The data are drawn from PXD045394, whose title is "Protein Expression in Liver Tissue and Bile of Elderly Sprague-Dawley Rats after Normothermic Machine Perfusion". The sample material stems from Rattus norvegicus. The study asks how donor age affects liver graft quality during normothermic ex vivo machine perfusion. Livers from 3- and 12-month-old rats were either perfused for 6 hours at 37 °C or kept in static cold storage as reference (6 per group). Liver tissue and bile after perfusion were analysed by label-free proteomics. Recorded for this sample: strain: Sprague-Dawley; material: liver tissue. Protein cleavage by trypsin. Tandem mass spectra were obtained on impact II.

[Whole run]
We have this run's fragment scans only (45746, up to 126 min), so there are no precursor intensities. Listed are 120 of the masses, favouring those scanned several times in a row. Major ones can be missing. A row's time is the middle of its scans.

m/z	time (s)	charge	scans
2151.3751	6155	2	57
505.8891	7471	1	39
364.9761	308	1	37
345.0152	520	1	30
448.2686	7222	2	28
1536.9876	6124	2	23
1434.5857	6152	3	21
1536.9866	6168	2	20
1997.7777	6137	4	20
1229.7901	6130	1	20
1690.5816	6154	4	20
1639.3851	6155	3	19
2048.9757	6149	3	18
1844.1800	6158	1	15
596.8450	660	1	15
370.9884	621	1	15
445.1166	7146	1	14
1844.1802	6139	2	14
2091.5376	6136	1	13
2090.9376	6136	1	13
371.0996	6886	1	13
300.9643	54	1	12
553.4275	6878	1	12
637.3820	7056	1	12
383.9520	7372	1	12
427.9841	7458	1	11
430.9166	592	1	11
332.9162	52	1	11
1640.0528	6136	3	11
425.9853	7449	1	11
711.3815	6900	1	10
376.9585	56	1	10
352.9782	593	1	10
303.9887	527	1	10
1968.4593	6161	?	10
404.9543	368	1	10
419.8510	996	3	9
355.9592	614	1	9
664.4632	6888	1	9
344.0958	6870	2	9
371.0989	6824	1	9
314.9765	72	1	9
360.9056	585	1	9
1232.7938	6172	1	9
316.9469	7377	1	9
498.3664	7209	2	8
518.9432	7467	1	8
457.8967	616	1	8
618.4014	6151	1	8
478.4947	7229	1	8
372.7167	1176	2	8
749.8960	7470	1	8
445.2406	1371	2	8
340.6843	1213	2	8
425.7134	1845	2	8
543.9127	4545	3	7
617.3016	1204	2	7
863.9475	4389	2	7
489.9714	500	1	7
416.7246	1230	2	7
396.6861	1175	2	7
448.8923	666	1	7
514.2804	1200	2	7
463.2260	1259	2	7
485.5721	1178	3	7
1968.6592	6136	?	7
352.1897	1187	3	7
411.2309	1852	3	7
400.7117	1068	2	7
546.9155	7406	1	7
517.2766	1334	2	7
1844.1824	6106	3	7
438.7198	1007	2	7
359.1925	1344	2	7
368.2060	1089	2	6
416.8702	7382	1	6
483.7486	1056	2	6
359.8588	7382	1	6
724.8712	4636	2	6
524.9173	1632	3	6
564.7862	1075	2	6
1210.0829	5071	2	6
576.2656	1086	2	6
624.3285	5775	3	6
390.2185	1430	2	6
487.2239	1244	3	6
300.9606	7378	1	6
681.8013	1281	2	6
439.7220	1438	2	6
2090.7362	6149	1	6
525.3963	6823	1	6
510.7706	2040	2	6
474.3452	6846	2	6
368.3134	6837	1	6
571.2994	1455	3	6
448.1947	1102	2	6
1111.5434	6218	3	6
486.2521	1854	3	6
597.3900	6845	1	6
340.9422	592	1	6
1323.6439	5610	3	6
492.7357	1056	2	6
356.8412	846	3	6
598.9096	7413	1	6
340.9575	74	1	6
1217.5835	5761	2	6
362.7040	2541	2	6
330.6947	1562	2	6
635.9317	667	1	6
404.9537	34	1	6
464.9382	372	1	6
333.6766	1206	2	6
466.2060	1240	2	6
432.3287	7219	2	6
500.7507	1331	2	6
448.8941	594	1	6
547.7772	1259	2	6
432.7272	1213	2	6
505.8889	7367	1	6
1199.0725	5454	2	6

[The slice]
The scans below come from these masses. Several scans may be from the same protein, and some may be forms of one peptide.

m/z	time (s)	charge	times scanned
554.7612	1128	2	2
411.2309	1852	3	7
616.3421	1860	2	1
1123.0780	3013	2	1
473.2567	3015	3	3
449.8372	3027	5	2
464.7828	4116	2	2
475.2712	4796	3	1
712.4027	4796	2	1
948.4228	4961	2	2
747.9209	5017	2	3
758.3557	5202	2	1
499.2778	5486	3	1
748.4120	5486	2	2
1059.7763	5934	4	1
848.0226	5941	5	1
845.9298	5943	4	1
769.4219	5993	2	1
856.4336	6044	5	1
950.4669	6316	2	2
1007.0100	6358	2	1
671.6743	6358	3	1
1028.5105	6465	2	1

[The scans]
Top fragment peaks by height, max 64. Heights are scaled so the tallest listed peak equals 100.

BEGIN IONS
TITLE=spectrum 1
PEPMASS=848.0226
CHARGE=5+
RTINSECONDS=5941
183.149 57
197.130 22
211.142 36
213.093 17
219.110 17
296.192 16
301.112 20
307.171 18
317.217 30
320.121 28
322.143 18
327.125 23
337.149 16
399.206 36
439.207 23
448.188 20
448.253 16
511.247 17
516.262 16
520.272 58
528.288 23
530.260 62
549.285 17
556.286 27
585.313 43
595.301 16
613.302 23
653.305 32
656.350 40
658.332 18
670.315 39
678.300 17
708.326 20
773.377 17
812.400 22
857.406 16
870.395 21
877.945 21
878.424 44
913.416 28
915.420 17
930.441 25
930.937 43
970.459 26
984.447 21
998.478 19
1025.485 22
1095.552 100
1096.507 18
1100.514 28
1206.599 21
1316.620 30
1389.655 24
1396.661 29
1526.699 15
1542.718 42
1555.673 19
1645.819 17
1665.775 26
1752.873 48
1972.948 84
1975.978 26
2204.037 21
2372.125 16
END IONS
Peptide candidates:
* AFVTHGGAN[Deamidated]GLYEAIYHGIPMIGIPLFGDQPDNIAHMVAK [probable, 85%]
Source protein: UDP-glucuronosyltransferase 2B2 (Ugt2b, P08541)
Fragment assignments: y3 = 317.217, y4 = 448.253, y5 = 585.313, y6 = 656.350, y10 = 1095.552, y14 = 1542.718, y16 = 1752.873, b2 = 219.110, b5 = 556.286, b6 = 613.302, b7 = 670.315, b10 = 913.416, b14 = 1389.655, b16 = 1665.775, b18++ = 930.441, b19 = 1972.948, b19+++ = 658.332, y11-NH3 = 1206.599, b6-H2O = 595.301, a5 = 528.288, int GDQ = 301.112, int FGD = 320.121, int PDN = 327.125, int GIPM = 399.206, int AHMV = 439.207, int PDNIA = 511.247, int PLFGD = 530.260, b18++ isotope = 930.937

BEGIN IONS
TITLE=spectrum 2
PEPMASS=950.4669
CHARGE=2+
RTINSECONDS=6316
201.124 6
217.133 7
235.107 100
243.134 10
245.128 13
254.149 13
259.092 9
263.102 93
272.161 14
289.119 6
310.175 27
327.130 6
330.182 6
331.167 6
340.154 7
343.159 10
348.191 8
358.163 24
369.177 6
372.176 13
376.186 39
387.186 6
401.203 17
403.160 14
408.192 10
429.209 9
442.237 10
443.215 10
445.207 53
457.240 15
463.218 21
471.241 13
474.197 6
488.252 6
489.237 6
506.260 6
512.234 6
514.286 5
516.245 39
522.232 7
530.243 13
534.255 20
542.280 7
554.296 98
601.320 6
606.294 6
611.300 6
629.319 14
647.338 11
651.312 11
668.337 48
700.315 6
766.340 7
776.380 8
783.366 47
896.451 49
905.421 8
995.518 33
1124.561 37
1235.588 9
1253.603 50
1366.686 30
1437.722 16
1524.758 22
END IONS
Peptide candidates:
* DFLSALEEVIDNPFYK [secure, 99%]
Source protein: UDP-glucuronosyltransferase 2B2 (Ugt2b, P08541)
Fragment assignments: y2 = 310.175, y3 = 457.240, y4 = 554.296, y5 = 668.337, y6 = 783.366, y7 = 896.451, y8 = 995.518, y9 = 1124.561, y10 = 1253.603, y11 = 1366.686, y12 = 1437.722, y13 = 1524.758, b2 = 263.102, b3 = 376.186, b4 = 463.218, b5 = 534.255, b6 = 647.338, b7 = 776.380, b8 = 905.421, y5-NH3 = 651.312, y6-NH3 = 766.340, y10-H2O = 1235.588, b4-H2O = 445.207, b5-H2O = 516.245, a2 = 235.107, a3 = 348.191, a5 = 506.260, int LS = 201.124, int PF-CO = 217.133, int LE = 243.134, int PF = 245.128, int LSA-H2O = 254.149, int EE = 259.092, int LSA = 272.161, int DNP = 327.130, int IDN = 343.159, int LEE = 372.176, int SALE = 401.203, int PFY = 408.192, int ALEE = 443.215, int LEEV = 471.241, int DNPF = 474.197, int NPFY = 522.232

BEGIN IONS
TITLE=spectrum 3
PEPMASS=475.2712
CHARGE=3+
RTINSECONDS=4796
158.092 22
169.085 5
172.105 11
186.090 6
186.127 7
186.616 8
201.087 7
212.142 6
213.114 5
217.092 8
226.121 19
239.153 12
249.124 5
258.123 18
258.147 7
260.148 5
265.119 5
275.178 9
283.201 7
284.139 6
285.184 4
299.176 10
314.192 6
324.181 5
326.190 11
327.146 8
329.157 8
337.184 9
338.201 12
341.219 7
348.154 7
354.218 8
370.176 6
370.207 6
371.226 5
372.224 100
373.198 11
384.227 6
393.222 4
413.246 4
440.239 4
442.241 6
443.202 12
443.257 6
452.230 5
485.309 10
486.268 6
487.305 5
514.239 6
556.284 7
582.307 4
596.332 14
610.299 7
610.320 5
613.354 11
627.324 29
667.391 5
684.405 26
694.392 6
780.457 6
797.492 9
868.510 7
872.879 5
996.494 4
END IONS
Peptide candidates:
* NAIAWALAQIPQK [secure, 99%]
Source protein: UDP-glucuronosyltransferase 2B2 (Ugt2b, P08541) (or a close relative)
Fragment assignments: y3 = 372.224, y3++ = 186.616, y4 = 485.309, y6 = 684.405, y7 = 797.492, y8 = 868.510, b2 = 186.090, b3 = 299.176, b4 = 370.207, b5 = 556.284, b6 = 627.324, y2-NH3 = 258.147, y5-NH3 = 596.332, y7-NH3 = 780.457, b6-NH3 = 610.299, a2 = 158.092, int PQ = 226.121, int AW = 258.123, int ALAQ = 384.227

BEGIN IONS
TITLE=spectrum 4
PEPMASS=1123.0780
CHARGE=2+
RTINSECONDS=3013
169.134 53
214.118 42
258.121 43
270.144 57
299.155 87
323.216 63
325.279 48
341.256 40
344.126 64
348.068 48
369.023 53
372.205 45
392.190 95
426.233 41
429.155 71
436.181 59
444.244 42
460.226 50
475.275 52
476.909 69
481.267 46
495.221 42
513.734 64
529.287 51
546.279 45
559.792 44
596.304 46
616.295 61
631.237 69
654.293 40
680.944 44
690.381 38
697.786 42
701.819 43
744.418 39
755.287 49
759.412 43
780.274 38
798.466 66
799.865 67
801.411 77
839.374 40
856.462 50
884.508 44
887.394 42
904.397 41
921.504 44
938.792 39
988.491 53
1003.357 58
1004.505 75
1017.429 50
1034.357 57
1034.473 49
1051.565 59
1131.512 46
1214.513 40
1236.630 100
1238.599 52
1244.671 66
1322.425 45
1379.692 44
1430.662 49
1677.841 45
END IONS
Peptide candidates:
* NVMLLSTIHHDQPMKPLDR [uncertain, 60%]
Source protein: UDP-glucuronosyltransferase 2B2 (Ugt2b, P08541), if the peptide is right
Fragment assignments: y7 = 856.462, y10 = 1236.630, b2 = 214.118, b7 = 759.412

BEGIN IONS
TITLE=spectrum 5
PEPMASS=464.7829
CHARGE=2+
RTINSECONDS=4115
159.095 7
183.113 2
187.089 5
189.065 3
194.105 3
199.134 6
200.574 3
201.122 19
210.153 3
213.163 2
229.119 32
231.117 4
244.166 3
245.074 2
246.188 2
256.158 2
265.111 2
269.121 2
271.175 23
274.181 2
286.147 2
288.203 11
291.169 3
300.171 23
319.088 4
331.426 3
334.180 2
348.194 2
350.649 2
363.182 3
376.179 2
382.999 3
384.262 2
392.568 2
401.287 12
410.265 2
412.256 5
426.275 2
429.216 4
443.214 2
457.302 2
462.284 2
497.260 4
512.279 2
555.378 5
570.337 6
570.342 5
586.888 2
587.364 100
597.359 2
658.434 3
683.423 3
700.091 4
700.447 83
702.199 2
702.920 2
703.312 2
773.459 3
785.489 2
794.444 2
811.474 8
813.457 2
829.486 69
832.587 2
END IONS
Peptide candidates:
* VEIWLIR [secure, 99%]
Source protein: UDP-glucuronosyltransferase 2B2 (Ugt2b, P08541)
Fragment assignments: y2 = 288.203, y3 = 401.287, y4 = 587.364, y5 = 700.447, y6 = 829.486, b2 = 229.119, y2-NH3 = 271.175, y3-NH3 = 384.262, y4-NH3 = 570.342, y5-NH3 = 683.423, y6-H2O = 811.474, a2 = 201.122, int IW = 300.171

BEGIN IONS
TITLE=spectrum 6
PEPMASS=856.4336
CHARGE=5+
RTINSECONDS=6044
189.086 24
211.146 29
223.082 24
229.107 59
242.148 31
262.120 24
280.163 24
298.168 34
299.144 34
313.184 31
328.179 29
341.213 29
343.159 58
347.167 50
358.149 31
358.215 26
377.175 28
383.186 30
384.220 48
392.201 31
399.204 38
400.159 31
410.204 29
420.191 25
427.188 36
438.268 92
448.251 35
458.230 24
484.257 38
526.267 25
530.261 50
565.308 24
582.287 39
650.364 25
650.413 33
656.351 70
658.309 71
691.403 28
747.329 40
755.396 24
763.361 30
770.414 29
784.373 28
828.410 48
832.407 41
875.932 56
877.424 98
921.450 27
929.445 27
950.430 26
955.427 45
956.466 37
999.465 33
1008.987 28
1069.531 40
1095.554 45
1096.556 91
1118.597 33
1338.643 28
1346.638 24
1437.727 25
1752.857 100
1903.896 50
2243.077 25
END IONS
Peptide candidates:
* [Carbamyl]-AFVTHGGANGLYEAIYHGIPMIGIPLFGDQPDNIAHMVAK [uncertain, 40%]
Source protein: UDP-glucuronosyltransferase 2B2 (Ugt2b, P08541), if the peptide is right
Fragment assignments: y4 = 448.251, y6 = 656.351, y10 = 1095.554, y12 = 1338.643, y15++ = 828.410, y16 = 1752.857, y21+++ = 755.396, b2 = 262.120, b8 = 784.373, b10 = 955.427, b21 = 2243.077, y14-NH3++ = 763.361, b19-NH3++ = 999.465, int DNI = 343.159, int YHG = 358.149, int GIPM = 399.204, int PLFGD = 530.261

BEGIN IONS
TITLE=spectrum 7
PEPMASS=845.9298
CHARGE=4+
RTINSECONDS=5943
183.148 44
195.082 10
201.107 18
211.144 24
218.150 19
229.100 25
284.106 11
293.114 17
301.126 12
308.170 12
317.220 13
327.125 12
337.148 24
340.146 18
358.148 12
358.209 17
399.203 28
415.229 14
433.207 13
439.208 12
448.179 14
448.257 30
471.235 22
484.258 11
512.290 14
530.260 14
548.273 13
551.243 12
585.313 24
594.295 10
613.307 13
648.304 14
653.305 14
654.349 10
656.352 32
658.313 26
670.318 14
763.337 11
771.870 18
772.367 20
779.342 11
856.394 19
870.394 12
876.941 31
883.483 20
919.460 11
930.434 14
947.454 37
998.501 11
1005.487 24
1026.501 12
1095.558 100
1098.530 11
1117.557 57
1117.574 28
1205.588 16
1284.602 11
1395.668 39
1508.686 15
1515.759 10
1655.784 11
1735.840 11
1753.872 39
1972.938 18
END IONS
Relative to scan 1, the neutral mass is about 855.39 Da lighter. Recurring here: scan 1's y3, y4, y5, y6 and y10. Shifted by that mass: that scan's b19 to 1117.574 (b10 here).
Peptide candidates:
* GLYEAIYHGIPMIGIPLFGDQPDNIAHMVAK [probable, 90%]
Source protein: UDP-glucuronosyltransferase 2B2 (Ugt2b, P08541)
Fragment assignments: y2 = 218.150, y3 = 317.220, y4 = 448.257, y5 = 585.313, y6 = 656.352, y8 = 883.483, y9 = 998.501, y10 = 1095.558, y13 = 1395.668, y14++ = 771.870, y16++ = 876.941, b8 = 947.454, b10 = 1117.574, b14 = 1515.759, y11-H2O = 1205.588, y16-NH3 = 1735.840, a8 = 919.460, int HGI = 308.170, int AHM = 340.146, int YHG = 358.148, int PLF = 358.209, int GIPM = 399.203, int PLFG = 415.229, int LFGD = 433.207, int AHMV = 439.208, int FGDQ = 448.179, int IYHG = 471.235, int PMIGI = 512.290, int PLFGD = 530.260, int PDNIAH = 648.304, int PLFGDQ = 658.313, y14++ isotope = 772.367

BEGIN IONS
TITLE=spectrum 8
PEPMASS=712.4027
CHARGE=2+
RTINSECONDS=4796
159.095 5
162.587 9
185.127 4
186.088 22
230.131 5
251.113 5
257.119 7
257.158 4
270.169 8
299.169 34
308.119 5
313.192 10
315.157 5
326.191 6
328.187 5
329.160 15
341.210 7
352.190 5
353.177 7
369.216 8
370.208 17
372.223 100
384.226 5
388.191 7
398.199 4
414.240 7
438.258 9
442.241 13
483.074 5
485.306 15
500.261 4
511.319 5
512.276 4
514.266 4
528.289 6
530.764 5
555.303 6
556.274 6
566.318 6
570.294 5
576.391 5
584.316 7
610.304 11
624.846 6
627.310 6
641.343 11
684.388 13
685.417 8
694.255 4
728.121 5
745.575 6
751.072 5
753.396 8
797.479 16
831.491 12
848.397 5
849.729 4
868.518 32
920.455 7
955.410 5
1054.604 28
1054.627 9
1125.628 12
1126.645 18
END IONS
The same neutral mass as scan 3, at another charge and at about the same time. The peaks in common include that scan's b2, b3, b4, y3, y4, y7 and y8.
Peptide candidates:
* NAIAWALAQIPQK [secure, 99%]
Source protein: UDP-glucuronosyltransferase 2B2 (Ugt2b, P08541) (or a close relative)
Fragment assignments: y3 = 372.223, y4 = 485.306, y7 = 797.479, y8 = 868.518, y9 = 1054.604, y10 = 1125.628, b2 = 186.088, b3 = 299.169, b4 = 370.208, y2-H2O = 257.158, b4-NH3 = 353.177, b6-NH3 = 610.304, int AI = 185.127, int AWA = 329.160, int AIAW = 442.241

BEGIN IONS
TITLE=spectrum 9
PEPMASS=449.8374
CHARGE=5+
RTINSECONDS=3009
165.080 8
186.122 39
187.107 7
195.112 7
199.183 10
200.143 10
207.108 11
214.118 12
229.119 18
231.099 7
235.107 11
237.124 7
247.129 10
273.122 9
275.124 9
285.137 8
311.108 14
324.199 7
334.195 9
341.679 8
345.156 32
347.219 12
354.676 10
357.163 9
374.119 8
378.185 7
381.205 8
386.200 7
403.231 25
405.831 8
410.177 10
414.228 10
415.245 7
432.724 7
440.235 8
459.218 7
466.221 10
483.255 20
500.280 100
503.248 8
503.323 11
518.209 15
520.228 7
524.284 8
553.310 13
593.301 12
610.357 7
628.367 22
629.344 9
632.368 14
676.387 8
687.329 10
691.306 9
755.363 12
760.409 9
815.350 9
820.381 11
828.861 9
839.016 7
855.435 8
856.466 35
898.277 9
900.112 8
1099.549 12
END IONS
Peptide candidates:
* NVMLLSTIHHDQPMKPLDR [probable, 90%]
Source protein: UDP-glucuronosyltransferase 2B2 (Ugt2b, P08541)
Fragment assignments: y3 = 403.231, y4 = 500.280, y5 = 628.367, y7 = 856.466, y9 = 1099.549, y11++ = 687.329, b2 = 214.118, b3 = 345.156, y2-NH3 = 273.122, y3-NH3 = 386.200, y4-NH3 = 483.255, y5-H2O = 610.357, b4-H2O = 440.235, b5-H2O = 553.310, a2 = 186.122, int HH-CO = 247.129, int HH = 275.124, int HHDQ = 518.209

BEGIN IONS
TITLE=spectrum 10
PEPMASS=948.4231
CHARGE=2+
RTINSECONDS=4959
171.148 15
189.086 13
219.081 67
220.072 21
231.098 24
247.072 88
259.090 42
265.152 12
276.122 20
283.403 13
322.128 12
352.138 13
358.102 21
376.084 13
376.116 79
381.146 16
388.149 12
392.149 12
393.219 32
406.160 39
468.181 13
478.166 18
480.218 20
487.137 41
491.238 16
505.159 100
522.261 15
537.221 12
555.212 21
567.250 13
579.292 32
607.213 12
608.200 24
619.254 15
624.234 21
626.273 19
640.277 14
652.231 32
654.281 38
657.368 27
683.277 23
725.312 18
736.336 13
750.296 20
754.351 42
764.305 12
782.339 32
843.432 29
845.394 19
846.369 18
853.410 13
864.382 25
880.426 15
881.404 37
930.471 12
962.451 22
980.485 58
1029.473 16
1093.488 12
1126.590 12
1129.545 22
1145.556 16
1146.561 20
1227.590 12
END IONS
Peptide candidates:
* DMEEFVQSSGEHGVVVF [secure, 99%]
Source protein: UDP-glucuronosyltransferase 2B2 (Ugt2b, P08541)
Fragment assignments: y2 = 265.152, y6 = 657.368, y8 = 843.432, y9 = 930.471, y11 = 1145.556, b2 = 247.072, b3 = 376.116, b4 = 505.159, b5 = 652.231, y12-NH3 = 1227.590, b3-H2O = 358.102, a2 = 219.081, a5 = 624.234, int EEF-H2O = 388.149, int EEF = 406.160, y11 isotope = 1146.561

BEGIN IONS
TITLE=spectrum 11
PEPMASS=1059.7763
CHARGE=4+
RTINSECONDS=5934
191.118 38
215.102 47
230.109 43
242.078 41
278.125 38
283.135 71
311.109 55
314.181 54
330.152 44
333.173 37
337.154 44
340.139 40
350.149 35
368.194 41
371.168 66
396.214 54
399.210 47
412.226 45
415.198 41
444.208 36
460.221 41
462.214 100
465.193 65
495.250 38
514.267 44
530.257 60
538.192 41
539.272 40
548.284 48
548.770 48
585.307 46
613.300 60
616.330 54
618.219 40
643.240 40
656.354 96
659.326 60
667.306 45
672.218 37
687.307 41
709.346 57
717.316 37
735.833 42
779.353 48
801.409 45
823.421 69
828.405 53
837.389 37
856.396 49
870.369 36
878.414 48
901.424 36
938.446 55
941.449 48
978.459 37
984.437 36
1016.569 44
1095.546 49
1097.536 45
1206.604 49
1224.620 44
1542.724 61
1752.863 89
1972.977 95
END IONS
Same neutral mass as scan 1, at another charge and at about the same time. The peaks in common include scan 1's b6, b19, y5, y6, y10, y14 and y16.
Peptide candidates:
* AFVTHGGAN[Deamidated]GLYEAIYHGIPMIGIPLFGDQPDNIAHMVAK [uncertain, 60%]
Source protein: UDP-glucuronosyltransferase 2B2 (Ugt2b, P08541), if the peptide is right
Fragment assignments: y5 = 585.307, y6 = 656.354, y10 = 1095.546, y10++ = 548.284, y14 = 1542.724, y15++ = 828.405, y16 = 1752.863, b6 = 613.300, b9 = 856.396, b19 = 1972.977, y10-H2O++ = 539.272, y11-NH3 = 1206.604, b19-NH3++ = 978.459, a2 = 191.118, int AHM = 340.139, int PLFGD = 530.257

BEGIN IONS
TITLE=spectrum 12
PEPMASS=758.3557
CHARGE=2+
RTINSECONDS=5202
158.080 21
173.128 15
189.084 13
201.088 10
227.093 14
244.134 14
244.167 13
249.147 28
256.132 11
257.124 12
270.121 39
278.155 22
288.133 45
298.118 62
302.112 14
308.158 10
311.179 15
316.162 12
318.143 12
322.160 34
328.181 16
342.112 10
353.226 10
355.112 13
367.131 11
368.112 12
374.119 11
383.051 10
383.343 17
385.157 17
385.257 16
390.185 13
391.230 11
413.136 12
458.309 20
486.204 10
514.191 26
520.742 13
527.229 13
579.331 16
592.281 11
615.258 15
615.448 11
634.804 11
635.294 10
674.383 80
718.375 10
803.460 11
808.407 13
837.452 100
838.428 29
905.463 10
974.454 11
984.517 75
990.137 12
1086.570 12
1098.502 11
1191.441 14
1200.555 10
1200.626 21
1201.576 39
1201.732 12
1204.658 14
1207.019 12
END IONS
Peptide candidates:
* EWDTFYSEILGR [probable, 85%]
Source protein: UDP-glucuronosyltransferase 2B2 (Ugt2b, P08541)
Fragment assignments: y4 = 458.309, y6 = 674.383, y7 = 837.452, y8 = 984.517, y10-NH3++ = 592.281, b2-H2O = 298.118, b4-H2O = 514.191, a2 = 288.133

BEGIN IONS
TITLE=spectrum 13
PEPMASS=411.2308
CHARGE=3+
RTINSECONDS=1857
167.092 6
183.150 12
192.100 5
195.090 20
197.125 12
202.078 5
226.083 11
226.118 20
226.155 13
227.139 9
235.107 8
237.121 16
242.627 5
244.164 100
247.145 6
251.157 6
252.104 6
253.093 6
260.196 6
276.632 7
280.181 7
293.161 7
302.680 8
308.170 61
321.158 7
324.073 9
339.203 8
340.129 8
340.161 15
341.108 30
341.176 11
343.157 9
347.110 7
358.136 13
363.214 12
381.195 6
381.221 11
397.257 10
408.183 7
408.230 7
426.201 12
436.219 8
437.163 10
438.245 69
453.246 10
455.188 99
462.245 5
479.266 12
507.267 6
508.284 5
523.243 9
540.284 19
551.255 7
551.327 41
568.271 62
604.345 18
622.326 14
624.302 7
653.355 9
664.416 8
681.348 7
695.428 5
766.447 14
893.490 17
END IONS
Peptide candidates:
* LPQNDLLGHPK [uncertain, 45%]
* LPQNDILGHPK [uncertain, 45%]
* IPQNDLLGHPK [outside chance, 5%]
Source protein: UDP-glucuronosyltransferase 2B2 (Ugt2b, P08541) (or a close relative)
Fragment assignments for the first candidate: y2 = 244.164, y3 = 381.221, y4 = 438.245, y5 = 551.327, y6 = 664.416, y8 = 893.490, b3 = 339.203, b4 = 453.246, b5 = 568.271, b6 = 681.348, y2-H2O = 226.155, y2-NH3 = 227.139, y3-H2O = 363.214, b4-NH3 = 436.219, b5-NH3 = 551.255, a2 = 183.150, int LGH = 308.170, int PQN = 340.161, int QND = 358.136, int PQND = 455.188

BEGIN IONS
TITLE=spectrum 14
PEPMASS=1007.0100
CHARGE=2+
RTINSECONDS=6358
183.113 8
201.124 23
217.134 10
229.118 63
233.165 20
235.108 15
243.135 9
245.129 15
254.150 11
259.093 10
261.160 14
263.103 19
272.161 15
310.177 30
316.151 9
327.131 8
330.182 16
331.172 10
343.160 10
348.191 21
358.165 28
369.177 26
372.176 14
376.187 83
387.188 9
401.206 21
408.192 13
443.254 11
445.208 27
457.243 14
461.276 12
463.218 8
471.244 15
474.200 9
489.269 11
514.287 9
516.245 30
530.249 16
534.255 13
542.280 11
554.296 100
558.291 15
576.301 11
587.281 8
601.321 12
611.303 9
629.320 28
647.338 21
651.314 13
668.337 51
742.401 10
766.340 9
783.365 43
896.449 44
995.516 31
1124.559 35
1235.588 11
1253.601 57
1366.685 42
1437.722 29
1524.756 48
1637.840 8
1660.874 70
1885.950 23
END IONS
Relative to scan 2, this peptide measures about 113.09 Da heavier. The peaks in common include scan 2's y6, y7, y8, y9, y10, y11, y12 and y13. Shifted by that mass: scan 2's b2 to 376.187 (b3 here), b3 to 489.269 (b4 here), b4 to 576.301 (b5 here), b5 to 647.338 (b6 here).
Peptide candidates:
* LDFLSALEEVIDNPFYK [secure, 99%]
Source protein: UDP-glucuronosyltransferase 2B2 (Ugt2b, P08541)
Fragment assignments: y2 = 310.177, y3 = 457.243, y4 = 554.296, y5 = 668.337, y6 = 783.365, y7 = 896.449, y8 = 995.516, y9 = 1124.559, y10 = 1253.601, y11 = 1366.685, y12 = 1437.722, y13 = 1524.756, y14 = 1637.840, b2 = 229.118, b3 = 376.187, b4 = 489.269, b5 = 576.301, b6 = 647.338, y5-NH3 = 651.314, y6-NH3 = 766.340, y10-H2O = 1235.588, b5-H2O = 558.291, a2 = 201.124, a3 = 348.191, a4 = 461.276, int PF-CO = 217.134, int FL-CO = 233.165, int DF-CO = 235.108, int LE = 243.135, int PF = 245.129, int LSA-H2O = 254.150, int EE = 259.093, int FL = 261.160, int DF = 263.103, int LSA = 272.161, int DNP = 327.131, int IDN = 343.160, int LEE = 372.176, int PFY = 408.192, int DFLS = 463.218, int LEEV = 471.244, int DNPF = 474.200

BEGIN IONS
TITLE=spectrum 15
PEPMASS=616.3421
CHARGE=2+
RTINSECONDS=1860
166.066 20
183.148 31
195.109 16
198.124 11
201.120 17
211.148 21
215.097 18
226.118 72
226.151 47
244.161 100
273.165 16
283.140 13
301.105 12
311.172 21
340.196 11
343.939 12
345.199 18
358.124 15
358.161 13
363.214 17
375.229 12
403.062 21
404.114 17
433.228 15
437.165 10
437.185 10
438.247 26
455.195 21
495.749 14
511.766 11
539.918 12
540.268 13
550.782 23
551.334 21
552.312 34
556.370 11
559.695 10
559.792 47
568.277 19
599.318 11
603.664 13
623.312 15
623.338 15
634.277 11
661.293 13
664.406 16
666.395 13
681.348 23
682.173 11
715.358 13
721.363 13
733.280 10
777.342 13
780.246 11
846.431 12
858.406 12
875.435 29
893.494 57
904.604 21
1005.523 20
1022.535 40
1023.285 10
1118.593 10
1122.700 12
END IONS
Peptide candidates:
* LPQNDLLGHPK [uncertain, 45%]
* LPQNDILGHPK [uncertain, 45%]
* IPQNDLLGHPK [outside chance, 5%]
Source protein: UDP-glucuronosyltransferase 2B2 (Ugt2b, P08541) (or a close relative)
Fragment assignments for the first candidate: y2 = 244.161, y4 = 438.247, y5 = 551.334, y6 = 664.406, y8 = 893.494, y10 = 1118.593, y10++ = 559.792, b2 = 211.148, b5 = 568.277, b6 = 681.348, y3-H2O = 363.214, a2 = 183.148

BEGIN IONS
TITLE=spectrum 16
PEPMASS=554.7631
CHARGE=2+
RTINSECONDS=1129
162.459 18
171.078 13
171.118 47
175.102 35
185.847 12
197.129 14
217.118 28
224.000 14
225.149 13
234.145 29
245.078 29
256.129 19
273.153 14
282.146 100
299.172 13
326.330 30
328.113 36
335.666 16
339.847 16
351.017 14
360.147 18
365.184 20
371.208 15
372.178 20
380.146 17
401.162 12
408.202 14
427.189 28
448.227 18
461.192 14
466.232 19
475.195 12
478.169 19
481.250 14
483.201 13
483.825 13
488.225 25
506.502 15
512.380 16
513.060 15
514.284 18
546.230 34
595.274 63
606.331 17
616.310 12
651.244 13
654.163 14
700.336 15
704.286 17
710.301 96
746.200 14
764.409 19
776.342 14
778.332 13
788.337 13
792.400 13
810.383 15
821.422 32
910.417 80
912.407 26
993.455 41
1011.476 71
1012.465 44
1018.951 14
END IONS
Peptide candidates:
* PTTVDETMSK [secure, 99%]
Source protein: UDP-glucuronosyltransferase 2B2 (Ugt2b, P08541)
Fragment assignments: y2 = 234.145, y3 = 365.184, y4 = 466.232, y5 = 595.274, y6 = 710.301, y8 = 910.417, y2-NH3 = 217.118, y9-H2O = 993.455, b3-H2O = 282.146

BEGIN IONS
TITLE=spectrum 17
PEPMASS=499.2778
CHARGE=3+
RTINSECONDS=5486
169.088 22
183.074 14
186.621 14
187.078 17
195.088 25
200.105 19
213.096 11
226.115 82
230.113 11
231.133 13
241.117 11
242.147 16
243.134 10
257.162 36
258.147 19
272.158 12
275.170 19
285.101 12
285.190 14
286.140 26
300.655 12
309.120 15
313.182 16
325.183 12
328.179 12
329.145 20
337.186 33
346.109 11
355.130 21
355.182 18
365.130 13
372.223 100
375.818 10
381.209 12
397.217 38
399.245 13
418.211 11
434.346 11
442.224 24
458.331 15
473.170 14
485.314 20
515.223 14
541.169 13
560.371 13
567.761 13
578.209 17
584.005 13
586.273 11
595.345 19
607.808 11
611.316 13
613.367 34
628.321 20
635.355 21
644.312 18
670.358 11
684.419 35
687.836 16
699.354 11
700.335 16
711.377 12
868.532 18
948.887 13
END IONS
Relative to scan 3, the neutral mass is about 72.02 Da heavier. Recurring here: scan 3's y3 and y4. Moved by the same mass: scan 3's b4 to 442.224 (b5 here), b6 to 699.354 (b7 here).
Peptide candidates:
* AN[Deamidated]AIAWALAQIPQK [probable, 95%]
Source protein: UDP-glucuronosyltransferase 2B2 (Ugt2b, P08541) (or a close relative)
Fragment assignments: y2 = 275.170, y3 = 372.223, y4 = 485.314, y5 = 613.367, y7++ = 399.245, y8 = 868.532, b5 = 442.224, b6 = 628.321, b7 = 699.354, y2-H2O = 257.162, y2-NH3 = 258.147, a3 = 230.113

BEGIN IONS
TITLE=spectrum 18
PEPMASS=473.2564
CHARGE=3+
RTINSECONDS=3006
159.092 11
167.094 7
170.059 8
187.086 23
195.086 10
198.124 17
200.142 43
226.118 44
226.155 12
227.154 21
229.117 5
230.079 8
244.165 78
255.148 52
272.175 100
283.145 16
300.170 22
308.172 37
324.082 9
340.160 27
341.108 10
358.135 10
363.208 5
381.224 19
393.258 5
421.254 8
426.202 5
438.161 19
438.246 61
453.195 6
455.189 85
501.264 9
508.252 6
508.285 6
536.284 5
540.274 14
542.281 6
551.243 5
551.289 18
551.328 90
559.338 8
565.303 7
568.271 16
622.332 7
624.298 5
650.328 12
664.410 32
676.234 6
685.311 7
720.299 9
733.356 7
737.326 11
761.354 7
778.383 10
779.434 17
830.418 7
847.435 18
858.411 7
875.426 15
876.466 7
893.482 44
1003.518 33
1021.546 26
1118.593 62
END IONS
Peptide candidates:
* WLPQNDLLGHPK [uncertain, 40%]
* WLPQNDILGHPK [uncertain, 40%]
* WIPQNDLLGHPK [outside chance, 20%]
Source protein: UDP-glucuronosyltransferase 2B2 (Ugt2b, P08541) (or a close relative)
Fragment assignments for the first candidate: y2 = 244.165, y3 = 381.224, y4 = 438.246, y5 = 551.328, y6 = 664.410, y7 = 779.434, y8 = 893.482, y9 = 1021.546, y10 = 1118.593, b2 = 300.170, y2-H2O = 226.155, y10-NH3++ = 551.289, b4-NH3 = 508.252, b6-NH3 = 737.326, a2 = 272.175, int GH-CO = 167.094, int GH = 195.086, int PQ-CO = 198.124, int PQ = 226.118, int DL = 229.117, int ND = 230.079, int LGH = 308.172, int PQN = 340.160, int QND = 358.135, int LLGH = 421.254, int PQND = 455.189, int PQNDL = 568.271, W immonium = 159.092

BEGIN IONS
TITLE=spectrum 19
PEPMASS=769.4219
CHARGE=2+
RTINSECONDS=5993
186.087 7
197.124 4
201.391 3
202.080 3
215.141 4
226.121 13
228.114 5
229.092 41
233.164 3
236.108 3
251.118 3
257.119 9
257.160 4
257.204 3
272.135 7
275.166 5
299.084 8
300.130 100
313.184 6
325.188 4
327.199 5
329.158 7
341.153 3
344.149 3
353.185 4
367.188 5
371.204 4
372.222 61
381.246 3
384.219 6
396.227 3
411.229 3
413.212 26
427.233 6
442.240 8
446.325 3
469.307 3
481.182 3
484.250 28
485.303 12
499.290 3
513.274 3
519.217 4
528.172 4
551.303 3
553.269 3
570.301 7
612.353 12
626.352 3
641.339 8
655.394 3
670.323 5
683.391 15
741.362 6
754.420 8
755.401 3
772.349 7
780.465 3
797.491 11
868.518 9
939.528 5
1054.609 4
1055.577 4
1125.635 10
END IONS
Against scan 17, this peptide measures about 42.02 Da heavier. The peaks in common include that scan's y2, y3, y4 and y8. Moved by the same mass: scan 17's b5 to 484.250, b7 to 741.362.
Peptide candidates:
* [Carbamyl]-ANAIAWALAQIPQK [probable, 90%]
Source protein: UDP-glucuronosyltransferase 2B2 (Ugt2b, P08541) (or a close relative)
Fragment assignments: y2 = 275.166, y3 = 372.222, y4 = 485.303, y7 = 797.491, y8 = 868.518, y9 = 1054.609, y10 = 1125.635, y12++ = 655.394, b2 = 229.092, b3 = 300.130, b4 = 413.212, b5 = 484.250, b6 = 670.323, b7 = 741.362, y2-H2O = 257.160, y7-NH3 = 780.465, a3 = 272.135, int NA = 186.087, int LAQ = 313.184, int AWA = 329.158, int IAW = 371.204, int ALAQ = 384.219, int AIAW = 442.240

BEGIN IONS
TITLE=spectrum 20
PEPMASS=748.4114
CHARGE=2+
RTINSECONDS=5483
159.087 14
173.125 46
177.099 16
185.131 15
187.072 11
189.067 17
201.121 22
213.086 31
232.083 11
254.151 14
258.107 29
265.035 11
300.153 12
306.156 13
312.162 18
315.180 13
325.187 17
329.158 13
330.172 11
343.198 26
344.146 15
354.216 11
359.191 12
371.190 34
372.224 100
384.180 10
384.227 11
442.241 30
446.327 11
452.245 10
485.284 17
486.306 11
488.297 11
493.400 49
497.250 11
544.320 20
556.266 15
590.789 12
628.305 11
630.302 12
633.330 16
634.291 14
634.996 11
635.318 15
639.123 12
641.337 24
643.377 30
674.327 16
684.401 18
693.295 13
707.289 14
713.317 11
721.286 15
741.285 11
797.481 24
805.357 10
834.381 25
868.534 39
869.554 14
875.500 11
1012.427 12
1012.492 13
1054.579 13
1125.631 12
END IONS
Compared with scan 19, the neutral mass is about 42.02 Da lighter. Shared peaks include that scan's y3, y7, y8 and y10. Moved by the same mass: that scan's b2 to 187.072, b3 to 258.107, b4 to 371.190, b6 to 628.305.
Peptide candidates:
* AN[Deamidated]AIAWALAQIPQK [secure, 98%]
Source protein: UDP-glucuronosyltransferase 2B2 (Ugt2b, P08541) (or a close relative)
Fragment assignments: y3 = 372.224, y6 = 684.401, y7 = 797.481, y8 = 868.534, y9 = 1054.579, y10 = 1125.631, b2 = 187.072, b3 = 258.107, b4 = 371.190, b6 = 628.305, a4 = 343.198, int N[Deamidated]AI = 300.153, int AWA = 329.158, int AIAW = 442.241

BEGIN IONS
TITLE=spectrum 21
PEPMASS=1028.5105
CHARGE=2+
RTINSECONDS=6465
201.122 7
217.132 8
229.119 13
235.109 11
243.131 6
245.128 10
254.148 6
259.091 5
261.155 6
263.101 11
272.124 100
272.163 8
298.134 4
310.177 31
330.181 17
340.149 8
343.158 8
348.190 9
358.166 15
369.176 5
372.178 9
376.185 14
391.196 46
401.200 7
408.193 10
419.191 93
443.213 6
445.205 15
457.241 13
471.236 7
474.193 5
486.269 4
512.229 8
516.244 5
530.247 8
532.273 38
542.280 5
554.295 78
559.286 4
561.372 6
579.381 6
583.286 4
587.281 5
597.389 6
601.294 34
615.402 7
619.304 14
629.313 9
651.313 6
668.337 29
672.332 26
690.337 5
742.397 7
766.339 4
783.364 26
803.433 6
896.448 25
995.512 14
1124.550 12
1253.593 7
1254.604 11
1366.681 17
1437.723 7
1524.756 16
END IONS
Against scan 14, this peptide measures about 43.00 Da heavier. The peaks in common include that scan's y6, y7, y8, y9, y10, y11, y12 and y13. Moved by the same mass: scan 14's b2 to 272.124, b3 to 419.191, b4 to 532.273, b5 to 619.304, b6 to 690.337.
Peptide candidates:
* [Carbamyl]-LDFLSALEEVIDNPFYK [probable, 90%]
Source protein: UDP-glucuronosyltransferase 2B2 (Ugt2b, P08541)
Fragment assignments: y2 = 310.177, y3 = 457.241, y4 = 554.295, y5 = 668.337, y6 = 783.364, y7 = 896.448, y8 = 995.512, y9 = 1124.550, y10 = 1253.593, y11 = 1366.681, y12 = 1437.723, y13 = 1524.756, b2 = 272.124, b3 = 419.191, b4 = 532.273, b5 = 619.304, b6 = 690.337, b7 = 803.433, y5-NH3 = 651.313, y6-NH3 = 766.339, b5-H2O = 601.294, b6-H2O = 672.332, a3 = 391.196, int LS = 201.122, int PF-CO = 217.132, int EV = 229.119, int DF-CO = 235.109, int LE = 243.131, int PF = 245.128, int EE = 259.091, int DF = 263.101, int FLS-H2O = 330.181, int IDN = 343.158, int FLS = 348.190, int LEE = 372.178, int DFL = 376.185, int SALE = 401.200, int ALEE = 443.213, int DNPF = 474.193, y10 isotope = 1254.604

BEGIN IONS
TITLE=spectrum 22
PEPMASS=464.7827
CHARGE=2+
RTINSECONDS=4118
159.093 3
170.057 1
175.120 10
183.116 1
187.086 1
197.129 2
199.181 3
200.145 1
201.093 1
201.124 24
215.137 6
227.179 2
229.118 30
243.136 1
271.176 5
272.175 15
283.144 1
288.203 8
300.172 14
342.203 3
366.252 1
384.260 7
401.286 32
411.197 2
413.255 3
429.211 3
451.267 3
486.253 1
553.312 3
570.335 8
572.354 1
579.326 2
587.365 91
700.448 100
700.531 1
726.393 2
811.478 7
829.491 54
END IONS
The same precursor as scan 5 and at about the same time. Recurring here: scan 5's b2, y2, y3, y4, y5 and y6.
Peptide candidates:
* VEIWLIR [secure, 99%]
Source protein: UDP-glucuronosyltransferase 2B2 (Ugt2b, P08541)
Fragment assignments: y1 = 175.120, y2 = 288.203, y3 = 401.286, y4 = 587.365, y5 = 700.448, y6 = 829.491, b2 = 229.118, b3 = 342.203, y2-NH3 = 271.176, y3-NH3 = 384.260, y4-NH3 = 570.335, y6-H2O = 811.478, a2 = 201.124, int EI-CO = 215.137, int EI = 243.136, int IW-CO = 272.175, int IW = 300.172, int IWL = 413.255, int EIW = 429.211, W immonium = 159.093

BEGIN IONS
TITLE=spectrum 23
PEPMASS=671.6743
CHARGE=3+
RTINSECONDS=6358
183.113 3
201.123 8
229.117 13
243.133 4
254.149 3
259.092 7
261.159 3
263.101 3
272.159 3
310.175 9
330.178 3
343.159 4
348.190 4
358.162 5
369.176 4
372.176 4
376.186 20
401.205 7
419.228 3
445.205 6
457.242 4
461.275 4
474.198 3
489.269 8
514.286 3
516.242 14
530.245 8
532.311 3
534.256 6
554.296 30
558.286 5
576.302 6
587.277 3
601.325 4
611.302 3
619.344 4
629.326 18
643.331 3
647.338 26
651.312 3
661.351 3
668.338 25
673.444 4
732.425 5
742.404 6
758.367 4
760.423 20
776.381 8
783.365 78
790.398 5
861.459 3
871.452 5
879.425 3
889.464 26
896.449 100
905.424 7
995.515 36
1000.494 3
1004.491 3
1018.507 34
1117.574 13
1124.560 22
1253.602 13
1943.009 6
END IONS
Same neutral mass as scan 14, in a different charge state and at about the same time. The peaks in common include that scan's y3, y4, y5, y6, y7, y8, y9 and y10.
Peptide candidates:
* LDFLSALEEVIDNPFYK [secure, 99%]
Source protein: UDP-glucuronosyltransferase 2B2 (Ugt2b, P08541)
Fragment assignments: y2 = 310.175, y3 = 457.242, y4 = 554.296, y5 = 668.338, y6 = 783.365, y7 = 896.449, y8 = 995.515, y9 = 1124.560, y10 = 1253.602, b2 = 229.117, b3 = 376.186, b4 = 489.269, b5 = 576.302, b6 = 647.338, b7 = 760.423, b8 = 889.464, b9 = 1018.507, b10 = 1117.574, y5-NH3 = 651.312, y7-NH3 = 879.425, b5-H2O = 558.286, b6-H2O = 629.326, b8-H2O = 871.452, b9-H2O = 1000.494, a2 = 201.123, a3 = 348.190, a4 = 461.275, a6 = 619.344, a7 = 732.425, int LE = 243.133, int LSA-H2O = 254.149, int EE = 259.092, int FL = 261.159, int DF = 263.101, int LSA = 272.159, int IDN = 343.159, int EEV = 358.162, int LEE = 372.176, int SALE = 401.205, int FLSA = 419.228, int DNPF = 474.198

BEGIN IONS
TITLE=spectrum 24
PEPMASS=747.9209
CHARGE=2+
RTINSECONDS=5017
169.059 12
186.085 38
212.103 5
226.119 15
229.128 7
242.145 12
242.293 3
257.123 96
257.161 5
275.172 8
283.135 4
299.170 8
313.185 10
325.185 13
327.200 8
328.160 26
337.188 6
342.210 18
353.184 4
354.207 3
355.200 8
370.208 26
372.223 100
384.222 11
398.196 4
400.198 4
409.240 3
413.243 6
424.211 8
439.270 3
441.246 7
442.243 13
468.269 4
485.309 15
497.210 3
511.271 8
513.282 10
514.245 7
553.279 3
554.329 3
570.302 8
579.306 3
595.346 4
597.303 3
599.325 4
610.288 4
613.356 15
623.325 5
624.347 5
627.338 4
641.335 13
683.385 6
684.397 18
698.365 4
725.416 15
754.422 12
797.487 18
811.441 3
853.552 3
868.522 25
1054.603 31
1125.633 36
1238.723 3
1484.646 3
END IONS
Against scan 20, this peptide measures about 0.98 Da lighter. The peaks in common include that scan's y3, y6, y7, y8, y9 and y10. Moved by the same mass: that scan's b2 to 186.085, b3 to 257.123, b4 to 370.208.
Peptide candidates:
* ANAIAWALAQIPQK [secure, 99%]
Source protein: UDP-glucuronosyltransferase 2B2 (Ugt2b, P08541) (or a close relative)
Fragment assignments: y2 = 275.172, y3 = 372.223, y4 = 485.309, y5 = 613.356, y6 = 684.397, y7 = 797.487, y8 = 868.522, y9 = 1054.603, y10 = 1125.633, y11 = 1238.723, b2 = 186.085, b3 = 257.123, b4 = 370.208, b5 = 441.246, b7 = 698.365, b8 = 811.441, y2-H2O = 257.161, y3-NH3 = 355.200, b2-NH3 = 169.059, b4-NH3 = 353.184, b5-NH3 = 424.211, b6-NH3 = 610.288, a3 = 229.128, a4 = 342.210, int PQ = 226.119, int NAI = 299.170, int LAQ = 313.185, int ALAQ = 384.222, int AIAW = 442.243

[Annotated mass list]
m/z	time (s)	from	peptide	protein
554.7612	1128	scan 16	PTTVDETMSK	Ugt2b
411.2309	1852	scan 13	LPQNDLLGHPK (I or L uncertain)	Ugt2b (or a close relative)
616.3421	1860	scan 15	LPQNDLLGHPK (I or L uncertain)	Ugt2b (or a close relative)
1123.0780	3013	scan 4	NVMLLSTIHHDQPMKPLDR (uncertain)	Ugt2b, if the peptide is right
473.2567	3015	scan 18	WLPQNDLLGHPK (I or L uncertain)	Ugt2b (or a close relative)
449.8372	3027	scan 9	NVMLLSTIHHDQPMKPLDR	Ugt2b
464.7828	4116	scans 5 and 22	VEIWLIR	Ugt2b
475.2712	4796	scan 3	NAIAWALAQIPQK	Ugt2b (or a close relative)
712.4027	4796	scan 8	NAIAWALAQIPQK	Ugt2b (or a close relative)
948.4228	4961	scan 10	DMEEFVQSSGEHGVVVF	Ugt2b
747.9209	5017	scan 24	ANAIAWALAQIPQK	Ugt2b (or a close relative)
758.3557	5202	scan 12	EWDTFYSEILGR	Ugt2b
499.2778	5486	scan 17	AN[Deamidated]AIAWALAQIPQK	Ugt2b (or a close relative)
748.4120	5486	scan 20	AN[Deamidated]AIAWALAQIPQK	Ugt2b (or a close relative)
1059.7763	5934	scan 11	AFVTHGGAN[Deamidated]GLYEAIYHGIPMIGIPLFGDQPDNIAHMVAK (uncertain)	Ugt2b, if the peptide is right
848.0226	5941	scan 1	AFVTHGGAN[Deamidated]GLYEAIYHGIPMIGIPLFGDQPDNIAHMVAK	Ugt2b
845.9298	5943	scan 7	GLYEAIYHGIPMIGIPLFGDQPDNIAHMVAK	Ugt2b
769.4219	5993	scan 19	[Carbamyl]-ANAIAWALAQIPQK	Ugt2b (or a close relative)
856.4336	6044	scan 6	[Carbamyl]-AFVTHGGANGLYEAIYHGIPMIGIPLFGDQPDNIAHMVAK (only a guess)	Ugt2b, if the peptide is right
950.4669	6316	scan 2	DFLSALEEVIDNPFYK	Ugt2b
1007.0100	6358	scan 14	LDFLSALEEVIDNPFYK	Ugt2b
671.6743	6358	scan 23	LDFLSALEEVIDNPFYK	Ugt2b
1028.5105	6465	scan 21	[Carbamyl]-LDFLSALEEVIDNPFYK	Ugt2b

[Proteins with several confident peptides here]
- Scans 1, 2, 3, 5, 7, 8, 9, 10, 12, 13, 14, 15, 16, 17, 18, 19, 20, 21, 22, 23 and 24: 13 peptides of UDP-glucuronosyltransferase 2B2 (Ugt2b, P08541). These scans cover residues 232-260, 292-308, 322-335, 357-368, 371-410, 424-440 and 442-460 of its 530 residues. 4 of the peptides could also come from a close relative. Scans 4, 6 and 11 may belong here too.